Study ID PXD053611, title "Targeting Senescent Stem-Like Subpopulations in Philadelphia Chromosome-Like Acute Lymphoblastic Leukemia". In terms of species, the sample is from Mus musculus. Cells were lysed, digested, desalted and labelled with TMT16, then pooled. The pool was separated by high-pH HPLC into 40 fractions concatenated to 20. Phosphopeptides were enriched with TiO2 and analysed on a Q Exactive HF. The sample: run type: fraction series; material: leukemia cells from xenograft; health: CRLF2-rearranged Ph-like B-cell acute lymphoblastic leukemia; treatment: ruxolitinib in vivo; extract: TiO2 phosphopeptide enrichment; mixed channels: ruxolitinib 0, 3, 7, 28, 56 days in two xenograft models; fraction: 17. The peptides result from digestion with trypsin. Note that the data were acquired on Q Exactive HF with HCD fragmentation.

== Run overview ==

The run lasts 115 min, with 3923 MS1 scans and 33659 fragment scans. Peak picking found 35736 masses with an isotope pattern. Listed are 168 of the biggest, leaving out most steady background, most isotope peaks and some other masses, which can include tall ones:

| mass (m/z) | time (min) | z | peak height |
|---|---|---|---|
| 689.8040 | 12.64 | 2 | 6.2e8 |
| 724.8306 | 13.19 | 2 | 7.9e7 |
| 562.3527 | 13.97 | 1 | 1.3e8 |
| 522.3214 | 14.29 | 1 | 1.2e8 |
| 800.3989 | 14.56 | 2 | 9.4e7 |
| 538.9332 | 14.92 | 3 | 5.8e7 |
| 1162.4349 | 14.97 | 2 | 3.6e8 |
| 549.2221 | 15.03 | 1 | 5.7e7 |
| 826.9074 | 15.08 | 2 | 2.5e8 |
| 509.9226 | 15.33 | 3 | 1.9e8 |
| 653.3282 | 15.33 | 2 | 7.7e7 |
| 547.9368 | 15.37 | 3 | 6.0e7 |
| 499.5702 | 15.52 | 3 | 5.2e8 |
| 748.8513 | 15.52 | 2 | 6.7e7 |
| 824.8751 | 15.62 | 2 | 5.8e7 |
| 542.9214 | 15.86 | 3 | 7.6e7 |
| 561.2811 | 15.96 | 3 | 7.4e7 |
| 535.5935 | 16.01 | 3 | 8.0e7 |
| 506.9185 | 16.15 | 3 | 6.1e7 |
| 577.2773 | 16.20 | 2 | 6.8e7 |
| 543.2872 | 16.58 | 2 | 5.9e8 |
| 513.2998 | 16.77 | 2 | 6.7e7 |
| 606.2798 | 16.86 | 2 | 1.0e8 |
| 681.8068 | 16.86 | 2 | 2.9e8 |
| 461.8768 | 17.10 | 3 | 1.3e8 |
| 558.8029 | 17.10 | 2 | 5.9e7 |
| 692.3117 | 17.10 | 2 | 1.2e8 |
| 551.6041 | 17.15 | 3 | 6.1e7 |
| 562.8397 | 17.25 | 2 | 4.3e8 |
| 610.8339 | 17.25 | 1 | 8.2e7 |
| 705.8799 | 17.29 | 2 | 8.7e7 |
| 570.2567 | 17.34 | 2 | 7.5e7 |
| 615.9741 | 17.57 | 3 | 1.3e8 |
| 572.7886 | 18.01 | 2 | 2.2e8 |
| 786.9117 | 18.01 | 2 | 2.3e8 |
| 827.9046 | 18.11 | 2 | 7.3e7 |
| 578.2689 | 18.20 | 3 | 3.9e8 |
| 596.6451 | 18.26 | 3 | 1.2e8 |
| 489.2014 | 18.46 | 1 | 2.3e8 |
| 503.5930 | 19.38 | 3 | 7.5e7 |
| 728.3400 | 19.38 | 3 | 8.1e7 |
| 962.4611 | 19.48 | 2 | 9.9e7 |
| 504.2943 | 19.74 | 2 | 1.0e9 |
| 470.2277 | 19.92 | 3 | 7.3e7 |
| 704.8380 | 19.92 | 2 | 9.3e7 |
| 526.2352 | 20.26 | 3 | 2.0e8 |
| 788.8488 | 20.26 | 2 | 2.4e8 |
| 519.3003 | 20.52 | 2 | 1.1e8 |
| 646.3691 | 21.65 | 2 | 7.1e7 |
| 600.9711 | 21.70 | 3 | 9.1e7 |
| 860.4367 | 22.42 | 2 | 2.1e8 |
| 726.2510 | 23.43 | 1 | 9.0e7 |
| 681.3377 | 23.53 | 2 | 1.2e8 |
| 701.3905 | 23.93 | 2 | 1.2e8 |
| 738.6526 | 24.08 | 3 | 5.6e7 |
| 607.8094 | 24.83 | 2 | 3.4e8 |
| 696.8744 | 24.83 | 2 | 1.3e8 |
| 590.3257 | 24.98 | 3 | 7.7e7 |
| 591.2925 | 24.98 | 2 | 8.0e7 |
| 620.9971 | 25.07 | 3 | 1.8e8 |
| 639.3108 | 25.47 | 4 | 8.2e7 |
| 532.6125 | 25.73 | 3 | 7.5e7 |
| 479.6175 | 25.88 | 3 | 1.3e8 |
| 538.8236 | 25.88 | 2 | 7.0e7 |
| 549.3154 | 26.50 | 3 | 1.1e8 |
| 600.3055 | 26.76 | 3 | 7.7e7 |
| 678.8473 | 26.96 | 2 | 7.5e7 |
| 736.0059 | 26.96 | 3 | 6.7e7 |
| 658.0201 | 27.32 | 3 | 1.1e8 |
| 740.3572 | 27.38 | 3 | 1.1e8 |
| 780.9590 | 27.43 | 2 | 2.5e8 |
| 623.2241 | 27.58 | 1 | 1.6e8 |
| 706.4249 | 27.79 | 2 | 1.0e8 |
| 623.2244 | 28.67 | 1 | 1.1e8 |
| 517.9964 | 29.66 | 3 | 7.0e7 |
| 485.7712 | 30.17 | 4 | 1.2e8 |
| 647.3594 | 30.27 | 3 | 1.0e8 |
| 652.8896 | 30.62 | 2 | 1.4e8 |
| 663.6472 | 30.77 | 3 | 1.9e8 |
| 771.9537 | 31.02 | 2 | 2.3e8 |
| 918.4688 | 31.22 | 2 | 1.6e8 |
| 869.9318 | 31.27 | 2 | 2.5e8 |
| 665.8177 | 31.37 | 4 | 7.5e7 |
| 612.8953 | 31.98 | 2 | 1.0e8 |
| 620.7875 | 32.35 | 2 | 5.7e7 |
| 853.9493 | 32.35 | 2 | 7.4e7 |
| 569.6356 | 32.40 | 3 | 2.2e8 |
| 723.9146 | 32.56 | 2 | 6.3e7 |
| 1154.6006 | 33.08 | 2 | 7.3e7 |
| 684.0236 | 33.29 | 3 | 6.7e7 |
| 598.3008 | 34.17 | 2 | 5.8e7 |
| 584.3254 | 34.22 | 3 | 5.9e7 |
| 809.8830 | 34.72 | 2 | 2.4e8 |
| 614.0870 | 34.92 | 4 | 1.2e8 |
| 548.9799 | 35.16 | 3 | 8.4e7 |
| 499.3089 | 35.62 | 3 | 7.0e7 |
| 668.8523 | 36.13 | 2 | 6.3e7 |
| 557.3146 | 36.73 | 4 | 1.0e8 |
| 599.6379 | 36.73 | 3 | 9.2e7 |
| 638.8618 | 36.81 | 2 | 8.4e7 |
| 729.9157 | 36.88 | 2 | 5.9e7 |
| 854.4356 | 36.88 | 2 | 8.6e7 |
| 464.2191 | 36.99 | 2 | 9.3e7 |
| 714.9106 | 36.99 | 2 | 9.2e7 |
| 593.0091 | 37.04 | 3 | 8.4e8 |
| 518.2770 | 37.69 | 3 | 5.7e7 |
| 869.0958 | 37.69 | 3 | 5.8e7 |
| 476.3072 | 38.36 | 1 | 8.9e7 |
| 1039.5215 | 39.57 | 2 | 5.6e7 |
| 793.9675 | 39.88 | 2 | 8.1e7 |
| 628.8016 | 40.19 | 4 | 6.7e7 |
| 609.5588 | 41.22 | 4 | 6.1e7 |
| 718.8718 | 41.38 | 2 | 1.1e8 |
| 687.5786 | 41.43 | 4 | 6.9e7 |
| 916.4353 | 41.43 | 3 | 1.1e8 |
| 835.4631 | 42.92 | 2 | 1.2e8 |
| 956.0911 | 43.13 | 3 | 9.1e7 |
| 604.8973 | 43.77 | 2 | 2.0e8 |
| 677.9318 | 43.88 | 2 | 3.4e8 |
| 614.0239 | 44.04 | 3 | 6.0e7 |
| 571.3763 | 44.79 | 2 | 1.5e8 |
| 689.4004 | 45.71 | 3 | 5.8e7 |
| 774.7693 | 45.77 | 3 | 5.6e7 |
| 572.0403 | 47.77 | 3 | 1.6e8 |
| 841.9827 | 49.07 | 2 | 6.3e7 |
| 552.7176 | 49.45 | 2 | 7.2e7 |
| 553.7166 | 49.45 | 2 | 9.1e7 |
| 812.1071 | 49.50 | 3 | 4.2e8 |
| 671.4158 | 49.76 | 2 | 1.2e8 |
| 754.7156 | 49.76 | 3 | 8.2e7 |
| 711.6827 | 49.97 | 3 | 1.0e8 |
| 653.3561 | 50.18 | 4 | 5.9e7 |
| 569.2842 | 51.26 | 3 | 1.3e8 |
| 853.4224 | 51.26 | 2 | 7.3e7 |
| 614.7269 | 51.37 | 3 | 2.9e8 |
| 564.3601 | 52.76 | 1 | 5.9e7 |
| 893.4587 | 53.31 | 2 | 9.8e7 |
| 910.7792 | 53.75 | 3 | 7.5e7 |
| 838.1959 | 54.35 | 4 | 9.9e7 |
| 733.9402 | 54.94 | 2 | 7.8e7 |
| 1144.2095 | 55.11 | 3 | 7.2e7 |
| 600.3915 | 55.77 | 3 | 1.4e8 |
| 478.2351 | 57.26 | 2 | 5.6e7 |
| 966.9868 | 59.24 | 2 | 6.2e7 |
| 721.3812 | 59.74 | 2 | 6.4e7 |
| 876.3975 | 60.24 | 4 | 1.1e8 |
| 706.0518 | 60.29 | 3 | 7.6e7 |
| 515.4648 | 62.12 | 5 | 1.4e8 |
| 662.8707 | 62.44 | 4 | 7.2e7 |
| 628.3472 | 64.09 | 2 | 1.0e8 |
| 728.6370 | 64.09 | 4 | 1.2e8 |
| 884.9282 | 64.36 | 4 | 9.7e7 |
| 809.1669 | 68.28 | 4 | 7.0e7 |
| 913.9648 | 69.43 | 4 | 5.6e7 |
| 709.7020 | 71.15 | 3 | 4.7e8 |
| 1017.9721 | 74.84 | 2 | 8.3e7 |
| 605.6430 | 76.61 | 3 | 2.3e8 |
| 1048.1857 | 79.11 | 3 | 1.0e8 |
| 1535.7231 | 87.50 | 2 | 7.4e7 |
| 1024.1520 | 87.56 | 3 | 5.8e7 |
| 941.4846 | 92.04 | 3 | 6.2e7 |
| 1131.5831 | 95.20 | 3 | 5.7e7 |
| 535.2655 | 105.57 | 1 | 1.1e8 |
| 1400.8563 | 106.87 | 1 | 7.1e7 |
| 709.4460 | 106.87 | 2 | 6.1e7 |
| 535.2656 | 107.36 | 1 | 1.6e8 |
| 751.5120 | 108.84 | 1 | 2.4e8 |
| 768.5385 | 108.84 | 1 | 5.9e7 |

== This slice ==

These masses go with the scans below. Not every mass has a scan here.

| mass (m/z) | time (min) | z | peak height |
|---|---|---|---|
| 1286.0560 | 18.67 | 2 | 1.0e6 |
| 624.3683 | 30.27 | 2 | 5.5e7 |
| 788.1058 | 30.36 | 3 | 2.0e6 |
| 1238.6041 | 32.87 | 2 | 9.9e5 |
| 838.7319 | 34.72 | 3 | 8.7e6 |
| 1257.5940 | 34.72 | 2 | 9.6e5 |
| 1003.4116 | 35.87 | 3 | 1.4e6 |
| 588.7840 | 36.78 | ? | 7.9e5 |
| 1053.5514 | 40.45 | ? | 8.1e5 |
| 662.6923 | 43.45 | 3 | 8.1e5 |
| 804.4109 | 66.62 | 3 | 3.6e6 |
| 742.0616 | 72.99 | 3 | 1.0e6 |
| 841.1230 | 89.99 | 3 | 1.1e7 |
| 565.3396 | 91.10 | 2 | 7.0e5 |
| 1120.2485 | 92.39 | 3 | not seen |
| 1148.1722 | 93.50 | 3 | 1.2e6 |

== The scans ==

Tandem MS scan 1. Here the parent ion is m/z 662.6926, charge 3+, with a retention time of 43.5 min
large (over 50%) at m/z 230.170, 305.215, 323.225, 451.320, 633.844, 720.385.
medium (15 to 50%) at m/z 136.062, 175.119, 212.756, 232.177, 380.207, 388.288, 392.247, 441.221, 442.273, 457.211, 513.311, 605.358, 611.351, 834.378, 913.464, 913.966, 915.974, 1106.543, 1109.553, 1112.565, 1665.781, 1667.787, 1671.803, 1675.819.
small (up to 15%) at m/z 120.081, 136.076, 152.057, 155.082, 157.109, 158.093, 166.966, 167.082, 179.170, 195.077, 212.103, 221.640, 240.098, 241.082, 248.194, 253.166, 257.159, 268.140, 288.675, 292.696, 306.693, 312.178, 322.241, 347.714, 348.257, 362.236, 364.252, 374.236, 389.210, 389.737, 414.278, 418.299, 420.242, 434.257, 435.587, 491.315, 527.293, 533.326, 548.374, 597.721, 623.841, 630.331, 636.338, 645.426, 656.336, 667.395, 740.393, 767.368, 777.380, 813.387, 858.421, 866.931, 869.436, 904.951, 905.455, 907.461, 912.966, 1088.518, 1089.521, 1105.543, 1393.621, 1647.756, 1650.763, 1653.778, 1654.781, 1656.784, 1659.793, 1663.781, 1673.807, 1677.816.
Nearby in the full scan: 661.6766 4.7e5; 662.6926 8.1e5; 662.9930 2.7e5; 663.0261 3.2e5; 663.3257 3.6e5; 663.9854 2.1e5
First choice: [+304.2071]-SVNDLRQEEC[+57.0215]K[+304.2071] (high)
Marked peaks:
* 451.320 = y1
* 611.351 = y2
* 740.393 = y3
* 869.436 = y4
* 633.844 = y7++
* 392.247 = b1
* 491.315 = b2
* 605.358 = b3
* 720.385 = b4
* 623.841 = b8++
* 364.252 = a1
* 527.293 = int. LRQE
* 305.215 = cleaved tag

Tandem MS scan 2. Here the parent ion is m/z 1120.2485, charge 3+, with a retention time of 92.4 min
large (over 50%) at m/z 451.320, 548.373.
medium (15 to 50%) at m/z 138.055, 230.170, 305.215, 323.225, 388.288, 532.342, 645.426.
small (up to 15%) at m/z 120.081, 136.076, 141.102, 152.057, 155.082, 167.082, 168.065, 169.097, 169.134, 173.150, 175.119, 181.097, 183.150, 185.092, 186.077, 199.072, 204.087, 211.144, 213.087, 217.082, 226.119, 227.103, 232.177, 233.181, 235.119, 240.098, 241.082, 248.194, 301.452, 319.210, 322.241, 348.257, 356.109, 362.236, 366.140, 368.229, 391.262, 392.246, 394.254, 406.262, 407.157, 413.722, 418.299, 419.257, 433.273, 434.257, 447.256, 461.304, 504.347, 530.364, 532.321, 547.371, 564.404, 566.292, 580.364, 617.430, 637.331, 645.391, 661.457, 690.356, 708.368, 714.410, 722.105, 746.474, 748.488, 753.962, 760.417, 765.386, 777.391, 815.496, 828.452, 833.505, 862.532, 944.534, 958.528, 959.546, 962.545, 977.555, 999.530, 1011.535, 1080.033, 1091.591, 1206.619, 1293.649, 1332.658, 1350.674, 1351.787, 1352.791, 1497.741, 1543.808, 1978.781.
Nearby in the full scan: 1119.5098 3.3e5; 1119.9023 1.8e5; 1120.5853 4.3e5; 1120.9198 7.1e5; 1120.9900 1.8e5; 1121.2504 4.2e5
First choice: [+304.2071]-GGLLTSEEDSGFSTS[+79.9663]PK[+304.2071]DNSLPK[+304.2071] (medium); or [+304.2071]-GGLLTSEEDSGFS[+79.9663]TSPK[+304.2071]DNSLPK[+304.2071] (very low); or [+304.2071]-GGLLTSEEDSGFST[+79.9663]SPK[+304.2071]DNSLPK[+304.2071] (very low)
Marked peaks under the best match:
* 451.320 = y1
* 548.373 = y2
* 661.457 = y3
* 748.488 = y4
* 862.532 = y5
* 977.555 = y6
* 753.962 = y8++
* 362.236 = b1
* 419.257 = b2
* 532.342 = b3
* 645.426 = b4
* 746.474 = b5
* 833.505 = b6
* 962.545 = b7
* 1091.591 = b8
* 1206.619 = b9
* 1293.649 = b10
* 1350.674 = b11
* 1497.741 = b12
* 530.364 = y2-H2O
* 959.546 = y6-H2O
* 828.452 = y9-H2O++
* 815.496 = b6-H2O
* 944.534 = b7-H2O
* 1332.658 = b11-H2O
* 391.262 = a2
* 504.347 = a3
* 617.430 = a4
* 183.150 = int. LP-CO
* 199.072 = int. SE-H2O
* 211.144 = int. LP
* 217.082 = int. SE
* 407.157 = int. DSGF
* 645.391 = int. PK[+304.2071]D
* 120.081 = immonium F
* 305.215 = cleaved tag

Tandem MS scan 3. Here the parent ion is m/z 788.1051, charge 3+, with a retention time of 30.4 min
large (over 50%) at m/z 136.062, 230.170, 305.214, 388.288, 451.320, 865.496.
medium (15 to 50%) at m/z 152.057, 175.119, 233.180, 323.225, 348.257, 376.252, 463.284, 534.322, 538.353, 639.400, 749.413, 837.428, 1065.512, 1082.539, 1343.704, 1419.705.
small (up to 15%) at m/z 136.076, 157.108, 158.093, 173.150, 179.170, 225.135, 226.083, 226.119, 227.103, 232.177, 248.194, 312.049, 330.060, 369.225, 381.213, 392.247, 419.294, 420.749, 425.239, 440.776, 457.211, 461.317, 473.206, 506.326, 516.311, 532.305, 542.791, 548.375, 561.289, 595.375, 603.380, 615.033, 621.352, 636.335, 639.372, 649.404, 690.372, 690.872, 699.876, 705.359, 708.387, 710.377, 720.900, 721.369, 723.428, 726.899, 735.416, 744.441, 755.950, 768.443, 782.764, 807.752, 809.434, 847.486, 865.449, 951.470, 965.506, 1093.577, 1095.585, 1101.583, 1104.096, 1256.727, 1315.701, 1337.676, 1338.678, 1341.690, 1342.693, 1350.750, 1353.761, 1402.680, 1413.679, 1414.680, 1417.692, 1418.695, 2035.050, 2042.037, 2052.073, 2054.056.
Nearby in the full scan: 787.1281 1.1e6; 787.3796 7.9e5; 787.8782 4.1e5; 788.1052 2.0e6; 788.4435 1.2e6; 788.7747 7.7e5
First choice: [+304.2071]-ASASSENNK[+304.2071]PETSK[+304.2071] (high)
Marked peaks:
* 451.320 = y1
* 538.353 = y2
* 639.400 = y3
* 768.443 = y4
* 865.496 = y5
* 649.404 = y6++
* 376.252 = b1
* 463.284 = b2
* 534.322 = b3
* 621.352 = b4
* 708.387 = b5
* 837.428 = b6
* 951.470 = b7
* 1065.512 = b8
* 749.413 = b9++
* 847.486 = y5-H2O
* 516.311 = b3-H2O
* 690.372 = b5-H2O
* 348.257 = a1
* 506.326 = a3
* 809.434 = a6
* 305.214 = cleaved tag

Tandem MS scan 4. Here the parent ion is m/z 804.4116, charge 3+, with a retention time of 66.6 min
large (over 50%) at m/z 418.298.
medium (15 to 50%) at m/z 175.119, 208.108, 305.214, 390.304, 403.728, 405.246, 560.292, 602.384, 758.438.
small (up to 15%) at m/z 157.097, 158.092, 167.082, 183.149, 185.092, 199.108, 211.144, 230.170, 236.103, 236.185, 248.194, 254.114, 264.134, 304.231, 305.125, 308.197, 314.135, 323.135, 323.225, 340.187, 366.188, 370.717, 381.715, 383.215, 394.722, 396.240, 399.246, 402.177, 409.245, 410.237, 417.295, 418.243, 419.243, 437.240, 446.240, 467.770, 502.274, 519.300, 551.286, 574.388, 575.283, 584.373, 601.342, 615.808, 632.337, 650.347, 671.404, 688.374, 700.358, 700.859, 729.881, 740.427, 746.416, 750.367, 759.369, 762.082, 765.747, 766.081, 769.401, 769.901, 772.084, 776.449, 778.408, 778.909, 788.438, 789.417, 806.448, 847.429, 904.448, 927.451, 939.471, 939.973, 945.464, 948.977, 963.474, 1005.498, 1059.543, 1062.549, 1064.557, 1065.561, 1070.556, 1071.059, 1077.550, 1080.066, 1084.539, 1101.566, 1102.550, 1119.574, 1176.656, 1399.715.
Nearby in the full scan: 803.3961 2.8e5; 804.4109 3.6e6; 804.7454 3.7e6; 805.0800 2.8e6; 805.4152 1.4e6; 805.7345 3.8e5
First choice: [+304.2071]-LPSSS[+79.9663]PPLEPTDTSVTSRR (medium); or [+304.2071]-LPSS[+79.9663]SPPLEPTDTSVTSRR (very low)
Marked peaks under the best match:
* 175.119 = y1
* 519.300 = y4
* 806.448 = y7
* 403.728 = y7++
* 1119.574 = y10
* 560.292 = y10++
* 729.881 = y13++
* 778.408 = y14++
* 418.298 = b1
* 602.384 = b3
* 158.092 = y1-NH3
* 502.274 = y4-NH3
* 601.342 = y5-NH3
* 688.374 = y6-NH3
* 788.438 = y7-H2O
* 789.417 = y7-NH3
* 394.722 = y7-H2O++
* 904.448 = y8-NH3
* 1005.498 = y9-NH3
* 1101.566 = y10-H2O
* 1102.550 = y10-NH3
* 551.286 = y10-H2O++
* 615.808 = y11-H2O++
* 769.401 = y14-H2O++
* 769.901 = y14-NH3++
* 584.373 = b3-H2O
* 671.404 = b4-H2O
* 758.438 = b5-H3PO4
* 390.304 = a1
* 574.388 = a3
* 157.097 = int. PS-CO
* 167.082 = int. PS-H2O
* 183.149 = int. PL-CO
* 185.092 = int. PS
* 199.108 = int. PT
* 211.144 = int. PL
* 308.197 = int. PPL
* 314.135 = int. PTD
* 340.187 = int. PLE
* 437.240 = int. PPLE
* 305.214 = cleaved tag
* 778.909 = y14++ 13C

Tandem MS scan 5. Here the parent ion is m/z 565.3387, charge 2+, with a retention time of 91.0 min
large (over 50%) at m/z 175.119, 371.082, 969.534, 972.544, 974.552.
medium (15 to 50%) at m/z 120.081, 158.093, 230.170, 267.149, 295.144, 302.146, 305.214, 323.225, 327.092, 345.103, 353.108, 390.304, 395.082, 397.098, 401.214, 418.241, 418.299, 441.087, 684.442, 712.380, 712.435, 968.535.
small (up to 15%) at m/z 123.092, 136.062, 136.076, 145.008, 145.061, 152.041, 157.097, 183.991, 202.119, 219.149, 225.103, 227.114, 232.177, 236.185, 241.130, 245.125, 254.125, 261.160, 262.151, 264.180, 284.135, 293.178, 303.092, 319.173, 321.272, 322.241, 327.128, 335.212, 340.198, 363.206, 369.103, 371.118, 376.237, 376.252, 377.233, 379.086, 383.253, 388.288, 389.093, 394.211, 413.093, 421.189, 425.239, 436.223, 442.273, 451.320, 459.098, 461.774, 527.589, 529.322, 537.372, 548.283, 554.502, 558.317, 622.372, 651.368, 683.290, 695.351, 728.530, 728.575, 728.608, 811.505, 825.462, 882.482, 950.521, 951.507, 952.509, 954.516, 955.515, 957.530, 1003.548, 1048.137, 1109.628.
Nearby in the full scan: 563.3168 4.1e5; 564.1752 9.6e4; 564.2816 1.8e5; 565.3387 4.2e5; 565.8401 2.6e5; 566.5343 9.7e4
First choice: [+304.2071]-LFFVGSR (fairly high)
Marked peaks:
* 175.119 = y1
* 262.151 = y2
* 319.173 = y3
* 418.241 = y4
* 712.380 = y6
* 418.299 = b1
* 712.435 = b3
* 811.505 = b4
* 158.093 = y1-NH3
* 245.125 = y2-NH3
* 302.146 = y3-NH3
* 401.214 = y4-NH3
* 548.283 = y5-NH3
* 695.351 = y6-NH3
* 390.304 = a1
* 537.372 = a2
* 684.442 = a3
* 394.211 = int. FFV
* 120.081 = immonium F
* 305.214 = cleaved tag

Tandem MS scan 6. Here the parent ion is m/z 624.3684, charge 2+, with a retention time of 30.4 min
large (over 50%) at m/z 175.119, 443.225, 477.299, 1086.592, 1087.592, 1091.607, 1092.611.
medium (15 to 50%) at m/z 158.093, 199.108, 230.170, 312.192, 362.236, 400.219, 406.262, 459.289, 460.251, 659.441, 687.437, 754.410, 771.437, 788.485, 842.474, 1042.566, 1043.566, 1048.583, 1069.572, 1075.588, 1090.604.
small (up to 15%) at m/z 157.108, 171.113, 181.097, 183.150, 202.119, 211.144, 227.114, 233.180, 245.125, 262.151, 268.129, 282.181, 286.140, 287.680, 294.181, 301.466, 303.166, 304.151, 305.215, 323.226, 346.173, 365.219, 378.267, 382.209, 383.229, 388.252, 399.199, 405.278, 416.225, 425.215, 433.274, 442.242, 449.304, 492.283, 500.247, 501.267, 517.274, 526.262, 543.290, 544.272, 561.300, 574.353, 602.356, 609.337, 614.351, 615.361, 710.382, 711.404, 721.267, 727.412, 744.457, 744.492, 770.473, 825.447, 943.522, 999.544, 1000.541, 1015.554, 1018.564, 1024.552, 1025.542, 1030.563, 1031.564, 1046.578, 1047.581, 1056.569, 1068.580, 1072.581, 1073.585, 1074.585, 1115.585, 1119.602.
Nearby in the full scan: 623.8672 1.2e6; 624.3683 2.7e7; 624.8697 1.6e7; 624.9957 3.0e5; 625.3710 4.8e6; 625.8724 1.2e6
First choice: [+304.2071]-TAPLSTTPR (very low); or [+304.2071]-TAPLTSTPR (very low)
Marked peaks under the best match:
* 175.119 = y1
* 561.300 = y5
* 771.437 = y7
* 842.474 = y8
* 406.262 = b1
* 477.299 = b2
* 574.353 = b3
* 687.437 = b4
* 157.108 = y1-H2O
* 158.093 = y1-NH3
* 543.290 = y5-H2O
* 544.272 = y5-NH3
* 754.410 = y7-NH3
* 825.447 = y8-NH3
* 459.289 = b2-H2O
* 378.267 = a1
* 449.304 = a2
* 659.441 = a4
* 615.361 = p-H2O++
* 282.181 = int. APL
* 305.215 = cleaved tag

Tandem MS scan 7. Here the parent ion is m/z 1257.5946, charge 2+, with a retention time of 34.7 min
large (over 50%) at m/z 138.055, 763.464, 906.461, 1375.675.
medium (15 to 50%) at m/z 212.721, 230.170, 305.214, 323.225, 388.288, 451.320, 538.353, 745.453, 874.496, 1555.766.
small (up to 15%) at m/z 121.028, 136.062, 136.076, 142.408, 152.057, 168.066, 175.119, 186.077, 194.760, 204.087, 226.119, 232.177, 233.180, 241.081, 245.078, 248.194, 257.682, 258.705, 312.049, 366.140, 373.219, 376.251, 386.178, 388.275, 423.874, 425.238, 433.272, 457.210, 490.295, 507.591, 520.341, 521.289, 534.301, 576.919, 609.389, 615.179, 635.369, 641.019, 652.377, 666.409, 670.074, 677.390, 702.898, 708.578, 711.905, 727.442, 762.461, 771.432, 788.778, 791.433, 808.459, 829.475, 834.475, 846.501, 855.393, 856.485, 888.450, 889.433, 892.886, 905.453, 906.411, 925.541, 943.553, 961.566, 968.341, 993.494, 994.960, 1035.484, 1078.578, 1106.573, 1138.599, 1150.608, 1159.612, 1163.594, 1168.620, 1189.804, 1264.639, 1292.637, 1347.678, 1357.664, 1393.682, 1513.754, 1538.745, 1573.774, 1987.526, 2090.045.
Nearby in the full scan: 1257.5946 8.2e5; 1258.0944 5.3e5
First choice: [+304.2071]-TDRGGDSIGET[+79.9663]PT[+79.9663]PGASK[+304.2071] (high)
Marked peaks:
* 451.320 = y1
* 538.353 = y2
* 609.389 = y3
* 666.409 = y4
* 763.464 = y5
* 521.289 = b2
* 677.390 = b3
* 791.433 = b5
* 906.461 = b6
* 993.494 = b7
* 1106.573 = b8
* 1163.594 = b9
* 1292.637 = b10
* 520.341 = y2-H2O
* 745.453 = y5-H2O
* 846.501 = y6-H3PO4
* 943.553 = y7-H3PO4
* 888.450 = b6-H2O
* 889.433 = b6-NH3
* 1375.675 = b11-H3PO4
* 1078.578 = a8
* 1264.639 = a10
* 226.119 = int. PGA
* 386.178 = int. DRGG
* 305.214 = cleaved tag

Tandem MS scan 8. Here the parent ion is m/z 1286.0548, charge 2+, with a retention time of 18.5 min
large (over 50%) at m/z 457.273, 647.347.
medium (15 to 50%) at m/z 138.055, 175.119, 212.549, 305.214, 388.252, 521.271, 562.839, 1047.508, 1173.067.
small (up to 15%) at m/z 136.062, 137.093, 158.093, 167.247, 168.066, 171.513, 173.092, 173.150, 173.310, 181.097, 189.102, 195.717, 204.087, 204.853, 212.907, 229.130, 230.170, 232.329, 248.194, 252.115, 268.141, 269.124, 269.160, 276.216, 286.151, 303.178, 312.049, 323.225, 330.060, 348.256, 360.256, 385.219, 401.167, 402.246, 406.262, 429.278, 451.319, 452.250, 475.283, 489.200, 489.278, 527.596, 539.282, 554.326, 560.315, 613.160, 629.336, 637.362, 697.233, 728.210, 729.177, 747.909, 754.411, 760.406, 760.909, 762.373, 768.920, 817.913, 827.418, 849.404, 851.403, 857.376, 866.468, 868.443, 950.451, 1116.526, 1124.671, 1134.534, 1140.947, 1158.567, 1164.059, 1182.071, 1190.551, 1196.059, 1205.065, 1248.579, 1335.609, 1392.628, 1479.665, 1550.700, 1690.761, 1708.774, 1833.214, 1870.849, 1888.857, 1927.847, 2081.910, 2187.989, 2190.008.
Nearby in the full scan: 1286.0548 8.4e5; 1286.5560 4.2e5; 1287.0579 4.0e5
First choice: [+304.2071]-M[+15.9949]S[+79.9663]PM[+15.9949]GTASGSNSPTSDSASVQR (fairly high); or [+304.2071]-M[+15.9949]SPM[+15.9949]GT[+79.9663]ASGSNSPTSDSASVQR (very low)
Marked peaks under the best match:
* 175.119 = y1
* 303.178 = y2
* 402.246 = y3
* 489.278 = y4
* 560.315 = y5
* 647.347 = y6
* 762.373 = y7
* 849.404 = y8
* 950.451 = y9
* 1047.508 = y10
* 1134.534 = y11
* 1248.579 = y12
* 1335.609 = y13
* 1392.628 = y14
* 1479.665 = y15
* 1550.700 = y16
* 1708.774 = y18
* 452.250 = b1
* 158.093 = y1-NH3
* 286.151 = y2-NH3
* 385.219 = y3-NH3
* 629.336 = y6-H2O
* 1116.526 = y11-H2O
* 1690.761 = y18-H2O
* 1888.857 = y20-CH4SO
* 521.271 = b2-H3PO4
* 401.167 = int. PTSD
* 305.214 = cleaved tag

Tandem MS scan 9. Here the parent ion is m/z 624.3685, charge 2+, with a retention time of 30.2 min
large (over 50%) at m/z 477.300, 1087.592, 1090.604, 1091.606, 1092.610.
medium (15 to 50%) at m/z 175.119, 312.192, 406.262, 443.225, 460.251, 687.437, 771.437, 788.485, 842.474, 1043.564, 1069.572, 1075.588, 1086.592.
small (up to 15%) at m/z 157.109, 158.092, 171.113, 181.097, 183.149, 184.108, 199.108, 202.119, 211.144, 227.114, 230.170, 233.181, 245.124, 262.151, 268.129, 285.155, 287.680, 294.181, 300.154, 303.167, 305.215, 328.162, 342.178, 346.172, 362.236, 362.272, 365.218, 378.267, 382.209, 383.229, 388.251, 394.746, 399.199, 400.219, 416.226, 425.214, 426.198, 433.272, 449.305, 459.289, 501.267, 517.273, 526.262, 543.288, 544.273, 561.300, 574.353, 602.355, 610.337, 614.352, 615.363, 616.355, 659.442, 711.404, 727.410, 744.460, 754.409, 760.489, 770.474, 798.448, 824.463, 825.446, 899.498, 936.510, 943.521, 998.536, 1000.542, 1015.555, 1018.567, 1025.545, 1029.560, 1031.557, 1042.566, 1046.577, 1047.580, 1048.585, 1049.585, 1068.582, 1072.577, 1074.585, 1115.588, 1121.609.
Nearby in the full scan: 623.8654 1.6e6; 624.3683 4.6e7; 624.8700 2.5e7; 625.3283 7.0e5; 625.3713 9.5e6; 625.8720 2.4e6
First choice: [+304.2071]-TAPLSTTPR (very low); or [+304.2071]-TAPLTSTPR (very low)
Marked peaks under the best match:
* 175.119 = y1
* 561.300 = y5
* 771.437 = y7
* 842.474 = y8
* 406.262 = b1
* 477.300 = b2
* 574.353 = b3
* 687.437 = b4
* 157.109 = y1-H2O
* 158.092 = y1-NH3
* 543.288 = y5-H2O
* 544.273 = y5-NH3
* 754.409 = y7-NH3
* 824.463 = y8-H2O
* 825.446 = y8-NH3
* 459.289 = b2-H2O
* 378.267 = a1
* 449.305 = a2
* 659.442 = a4
* 615.363 = p-H2O++
* 300.154 = int. TTP
* 305.215 = cleaved tag

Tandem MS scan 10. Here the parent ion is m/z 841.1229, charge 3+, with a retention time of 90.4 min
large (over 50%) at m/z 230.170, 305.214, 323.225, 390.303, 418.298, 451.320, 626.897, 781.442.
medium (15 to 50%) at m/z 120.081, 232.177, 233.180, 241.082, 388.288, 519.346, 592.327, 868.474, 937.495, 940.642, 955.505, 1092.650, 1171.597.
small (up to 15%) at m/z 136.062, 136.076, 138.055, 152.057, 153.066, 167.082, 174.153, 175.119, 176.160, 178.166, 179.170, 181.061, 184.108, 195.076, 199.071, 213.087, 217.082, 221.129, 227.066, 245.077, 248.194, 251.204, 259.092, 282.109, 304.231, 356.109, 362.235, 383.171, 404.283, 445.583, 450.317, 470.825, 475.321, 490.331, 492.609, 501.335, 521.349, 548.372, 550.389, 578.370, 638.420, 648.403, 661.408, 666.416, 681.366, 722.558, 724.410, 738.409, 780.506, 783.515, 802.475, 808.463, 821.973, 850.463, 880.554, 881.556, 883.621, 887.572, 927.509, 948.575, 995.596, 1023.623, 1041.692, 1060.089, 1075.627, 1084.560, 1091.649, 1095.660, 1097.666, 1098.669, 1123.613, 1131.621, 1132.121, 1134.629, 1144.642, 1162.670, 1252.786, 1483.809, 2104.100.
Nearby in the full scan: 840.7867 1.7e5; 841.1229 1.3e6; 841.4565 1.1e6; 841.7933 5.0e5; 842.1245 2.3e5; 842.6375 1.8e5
First choice: [+304.2071]-LTFDSSFS[+79.9663]PNTGK[+304.2071]K[+304.2071] (high)
Marked peaks:
* 451.320 = y1
* 883.621 = y2
* 940.642 = y3
* 470.825 = y3++
* 1041.692 = y4
* 521.349 = y4++
* 578.370 = y5++
* 1252.786 = y6
* 626.897 = y6++
* 418.298 = b1
* 519.346 = b2
* 666.416 = b3
* 781.442 = b4
* 868.474 = b5
* 955.505 = b6
* 661.408 = y7-H3PO4++
* 821.973 = y10-H3PO4++
* 501.335 = b2-H2O
* 648.403 = b3-H2O
* 850.463 = b5-H2O
* 937.495 = b6-H2O
* 1084.560 = b7-H2O
* 1171.597 = b8-H3PO4
* 390.303 = a1
* 638.420 = a3
* 927.509 = a6
* 808.463 = p-H3PO4+++
* 490.331 = int. GK[+304.2071]
* 802.475 = int. PNTGK[+304.2071]
* 120.081 = immonium F
* 305.214 = cleaved tag

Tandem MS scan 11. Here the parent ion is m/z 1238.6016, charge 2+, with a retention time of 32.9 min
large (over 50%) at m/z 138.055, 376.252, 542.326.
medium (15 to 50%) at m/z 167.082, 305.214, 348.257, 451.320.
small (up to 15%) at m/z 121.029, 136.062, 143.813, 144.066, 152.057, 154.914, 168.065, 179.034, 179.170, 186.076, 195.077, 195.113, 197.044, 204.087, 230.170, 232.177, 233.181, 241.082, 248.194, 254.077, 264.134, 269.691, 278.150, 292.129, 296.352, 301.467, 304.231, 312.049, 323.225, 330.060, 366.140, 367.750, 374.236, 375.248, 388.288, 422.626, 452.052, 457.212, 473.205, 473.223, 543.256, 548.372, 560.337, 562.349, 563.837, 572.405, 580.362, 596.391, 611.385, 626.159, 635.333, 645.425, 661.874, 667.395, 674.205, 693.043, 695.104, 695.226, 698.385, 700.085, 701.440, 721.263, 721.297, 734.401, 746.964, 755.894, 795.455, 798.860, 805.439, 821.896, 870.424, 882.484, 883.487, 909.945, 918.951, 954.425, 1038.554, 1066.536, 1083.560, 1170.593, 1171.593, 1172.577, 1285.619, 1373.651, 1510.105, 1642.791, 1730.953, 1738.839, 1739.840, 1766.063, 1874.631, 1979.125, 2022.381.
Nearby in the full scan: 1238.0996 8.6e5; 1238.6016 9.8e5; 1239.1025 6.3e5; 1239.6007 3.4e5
First choice: [+304.2071]-APSPPPT[+79.9663]ASN[+0.9840]SSNSQSEK[+304.2071] isolated at M+1 (fairly high)
Marked peaks:
* 451.320 = y1
* 580.362 = y2
* 667.395 = y3
* 795.455 = y4
* 882.484 = y5
* 1083.560 = y7
* 1170.593 = y8
* 1285.619 = y9
* 376.252 = b1
* 560.337 = b3
* 562.349 = y2-H2O
* 1066.536 = y7-NH3
* 542.326 = b3-H2O
* 1172.577 = b9-H2O
* 348.257 = a1
* 305.214 = cleaved tag
* 883.487 = y5 13C
* 1171.593 = y8 13C

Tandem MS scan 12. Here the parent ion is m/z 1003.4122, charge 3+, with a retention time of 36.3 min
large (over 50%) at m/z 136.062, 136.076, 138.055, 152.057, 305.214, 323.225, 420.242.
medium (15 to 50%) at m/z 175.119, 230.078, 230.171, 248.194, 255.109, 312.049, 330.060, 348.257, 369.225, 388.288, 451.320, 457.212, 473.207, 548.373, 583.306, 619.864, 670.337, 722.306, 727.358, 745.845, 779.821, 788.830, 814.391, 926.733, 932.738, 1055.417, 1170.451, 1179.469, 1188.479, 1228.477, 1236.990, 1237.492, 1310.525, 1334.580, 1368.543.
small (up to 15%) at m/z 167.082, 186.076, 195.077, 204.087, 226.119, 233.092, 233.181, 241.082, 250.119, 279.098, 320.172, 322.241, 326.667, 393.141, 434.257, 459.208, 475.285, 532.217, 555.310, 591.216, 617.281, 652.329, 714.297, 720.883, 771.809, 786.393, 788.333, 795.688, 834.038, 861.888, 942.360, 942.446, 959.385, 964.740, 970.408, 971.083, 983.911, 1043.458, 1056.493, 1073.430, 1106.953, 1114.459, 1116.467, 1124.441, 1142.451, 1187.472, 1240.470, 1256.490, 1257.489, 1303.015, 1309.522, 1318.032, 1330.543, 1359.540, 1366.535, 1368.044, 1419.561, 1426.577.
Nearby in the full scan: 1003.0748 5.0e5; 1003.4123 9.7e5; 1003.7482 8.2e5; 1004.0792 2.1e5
First choice: [+304.2071]-DYSGSQGGYDRYS[+79.9663]GGNYRDNYDN isolated at M+1 (high)
Marked peaks:
* 959.385 = y7
* 1073.430 = y8
* 1187.472 = y10
* 420.242 = b1
* 583.306 = b2
* 670.337 = b3
* 727.358 = b4
* 814.391 = b5
* 942.446 = b6
* 1056.493 = b8
* 1334.580 = b10
* 745.845 = b11++
* 230.078 = y2-H2O
* 393.141 = y3-H2O
* 942.360 = y7-NH3
* 1055.417 = y8-H2O
* 1170.451 = y10-NH3
* 1256.490 = y11-H3PO4
* 1419.561 = y12-H3PO4
* 788.333 = y13-H3PO4++
* 652.329 = b3-H2O
* 861.888 = b13-H3PO4++
* 555.310 = a2
* 786.393 = a5
* 970.408 = p-H3PO4+++
* 136.076 = immonium Y
* 305.214 = cleaved tag
* 788.830 = y13-H3PO4++ 13C
* 1188.479 = y10 13C
* 1257.489 = y11-H3PO4 13C

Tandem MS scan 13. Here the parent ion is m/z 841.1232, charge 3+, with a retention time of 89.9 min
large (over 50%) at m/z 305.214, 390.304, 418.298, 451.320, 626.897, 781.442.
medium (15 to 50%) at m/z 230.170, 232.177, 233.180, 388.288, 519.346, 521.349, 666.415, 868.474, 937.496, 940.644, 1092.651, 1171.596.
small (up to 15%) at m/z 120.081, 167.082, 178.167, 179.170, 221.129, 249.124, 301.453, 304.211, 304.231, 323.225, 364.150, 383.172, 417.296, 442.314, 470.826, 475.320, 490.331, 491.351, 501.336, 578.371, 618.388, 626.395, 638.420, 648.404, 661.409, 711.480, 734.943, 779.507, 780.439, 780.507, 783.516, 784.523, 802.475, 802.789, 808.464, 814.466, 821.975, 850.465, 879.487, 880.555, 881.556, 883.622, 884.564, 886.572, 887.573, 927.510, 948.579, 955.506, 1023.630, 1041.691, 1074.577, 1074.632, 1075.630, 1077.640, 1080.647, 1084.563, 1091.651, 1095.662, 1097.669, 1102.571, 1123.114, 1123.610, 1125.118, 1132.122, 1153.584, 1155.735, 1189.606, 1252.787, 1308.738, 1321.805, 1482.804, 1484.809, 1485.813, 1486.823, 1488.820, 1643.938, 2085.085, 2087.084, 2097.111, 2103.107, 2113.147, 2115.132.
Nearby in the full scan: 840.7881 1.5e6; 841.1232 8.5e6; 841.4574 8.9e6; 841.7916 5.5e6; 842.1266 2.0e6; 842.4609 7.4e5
Same precursor as scan 10 and at about the same time. The peaks in common include scan 10's y2, y3, y3++, y4, y4++, y5++, y6 and y6++.
First choice: [+304.2071]-LTFDSSFS[+79.9663]PNTGK[+304.2071]K[+304.2071] (high)
Marked peaks:
* 451.320 = y1
* 883.622 = y2
* 442.314 = y2++
* 940.644 = y3
* 470.826 = y3++
* 1041.691 = y4
* 521.349 = y4++
* 1155.735 = y5
* 578.371 = y5++
* 1252.787 = y6
* 626.897 = y6++
* 418.298 = b1
* 519.346 = b2
* 666.415 = b3
* 781.442 = b4
* 868.474 = b5
* 955.506 = b6
* 1102.571 = b7
* 618.388 = y6-NH3++
* 1321.805 = y7-H3PO4
* 661.409 = y7-H3PO4++
* 734.943 = y8-H3PO4++
* 821.975 = y10-H3PO4++
* 879.487 = y11-H3PO4++
* 501.336 = b2-H2O
* 648.404 = b3-H2O
* 850.465 = b5-H2O
* 937.496 = b6-H2O
* 1084.563 = b7-H2O
* 1171.596 = b8-H3PO4
* 390.304 = a1
* 491.351 = a2
* 638.420 = a3
* 927.510 = a6
* 1074.577 = a7
* 808.464 = p-H3PO4+++
* 221.129 = int. TF-CO
* 249.124 = int. TF
* 364.150 = int. TFD
* 490.331 = int. GK[+304.2071]
* 802.475 = int. PNTGK[+304.2071]
* 120.081 = immonium F
* 305.214 = cleaved tag

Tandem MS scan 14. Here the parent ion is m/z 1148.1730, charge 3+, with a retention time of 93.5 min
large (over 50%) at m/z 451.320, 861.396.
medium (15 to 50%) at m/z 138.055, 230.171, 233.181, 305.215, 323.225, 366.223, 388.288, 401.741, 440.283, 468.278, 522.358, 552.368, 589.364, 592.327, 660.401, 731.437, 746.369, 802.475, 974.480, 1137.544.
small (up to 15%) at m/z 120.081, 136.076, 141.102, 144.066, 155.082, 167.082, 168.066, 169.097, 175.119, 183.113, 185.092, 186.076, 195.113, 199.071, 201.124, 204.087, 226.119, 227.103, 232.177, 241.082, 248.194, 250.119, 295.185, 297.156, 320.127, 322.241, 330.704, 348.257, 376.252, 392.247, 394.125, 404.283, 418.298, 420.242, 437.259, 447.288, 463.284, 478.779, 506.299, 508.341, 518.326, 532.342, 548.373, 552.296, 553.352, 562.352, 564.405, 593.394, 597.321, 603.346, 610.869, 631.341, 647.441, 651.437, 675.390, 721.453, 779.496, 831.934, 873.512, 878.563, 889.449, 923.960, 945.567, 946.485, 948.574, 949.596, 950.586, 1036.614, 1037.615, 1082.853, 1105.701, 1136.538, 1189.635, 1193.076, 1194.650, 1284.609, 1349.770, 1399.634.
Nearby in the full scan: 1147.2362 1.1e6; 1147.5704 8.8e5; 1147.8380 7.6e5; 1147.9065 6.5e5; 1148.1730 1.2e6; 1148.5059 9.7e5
First choice: no confident match

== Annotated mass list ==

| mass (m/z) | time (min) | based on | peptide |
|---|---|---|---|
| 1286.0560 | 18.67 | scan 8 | [+304.2071]-M[+15.9949]S[+79.9663]PM[+15.9949]GTASGSNSPTSDSASVQR (site uncertain) |
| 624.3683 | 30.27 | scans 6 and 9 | [+304.2071]-TAPLSTTPR (only a guess) |
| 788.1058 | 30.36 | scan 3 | [+304.2071]-ASASSENNK[+304.2071]PETSK[+304.2071] |
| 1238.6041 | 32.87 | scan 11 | [+304.2071]-APSPPPT[+79.9663]ASN[+0.9840]SSNSQSEK[+304.2071] isolated at M+1 |
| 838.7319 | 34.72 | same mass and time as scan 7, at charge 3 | [+304.2071]-TDRGGDSIGET[+79.9663]PT[+79.9663]PGASK[+304.2071] |
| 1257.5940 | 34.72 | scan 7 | [+304.2071]-TDRGGDSIGET[+79.9663]PT[+79.9663]PGASK[+304.2071] |
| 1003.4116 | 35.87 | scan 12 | [+304.2071]-DYSGSQGGYDRYS[+79.9663]GGNYRDNYDN isolated at M+1 |
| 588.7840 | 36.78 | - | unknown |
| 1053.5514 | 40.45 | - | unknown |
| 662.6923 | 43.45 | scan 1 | [+304.2071]-SVNDLRQEEC[+57.0215]K[+304.2071] |
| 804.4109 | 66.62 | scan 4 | [+304.2071]-LPSSS[+79.9663]PPLEPTDTSVTSRR (site uncertain) |
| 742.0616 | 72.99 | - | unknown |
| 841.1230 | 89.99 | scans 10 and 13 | [+304.2071]-LTFDSSFS[+79.9663]PNTGK[+304.2071]K[+304.2071] |
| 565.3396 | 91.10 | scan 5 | [+304.2071]-LFFVGSR |
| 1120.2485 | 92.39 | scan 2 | [+304.2071]-GGLLTSEEDSGFSTS[+79.9663]PK[+304.2071]DNSLPK[+304.2071] (site uncertain) |
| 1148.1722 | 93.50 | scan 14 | unknown |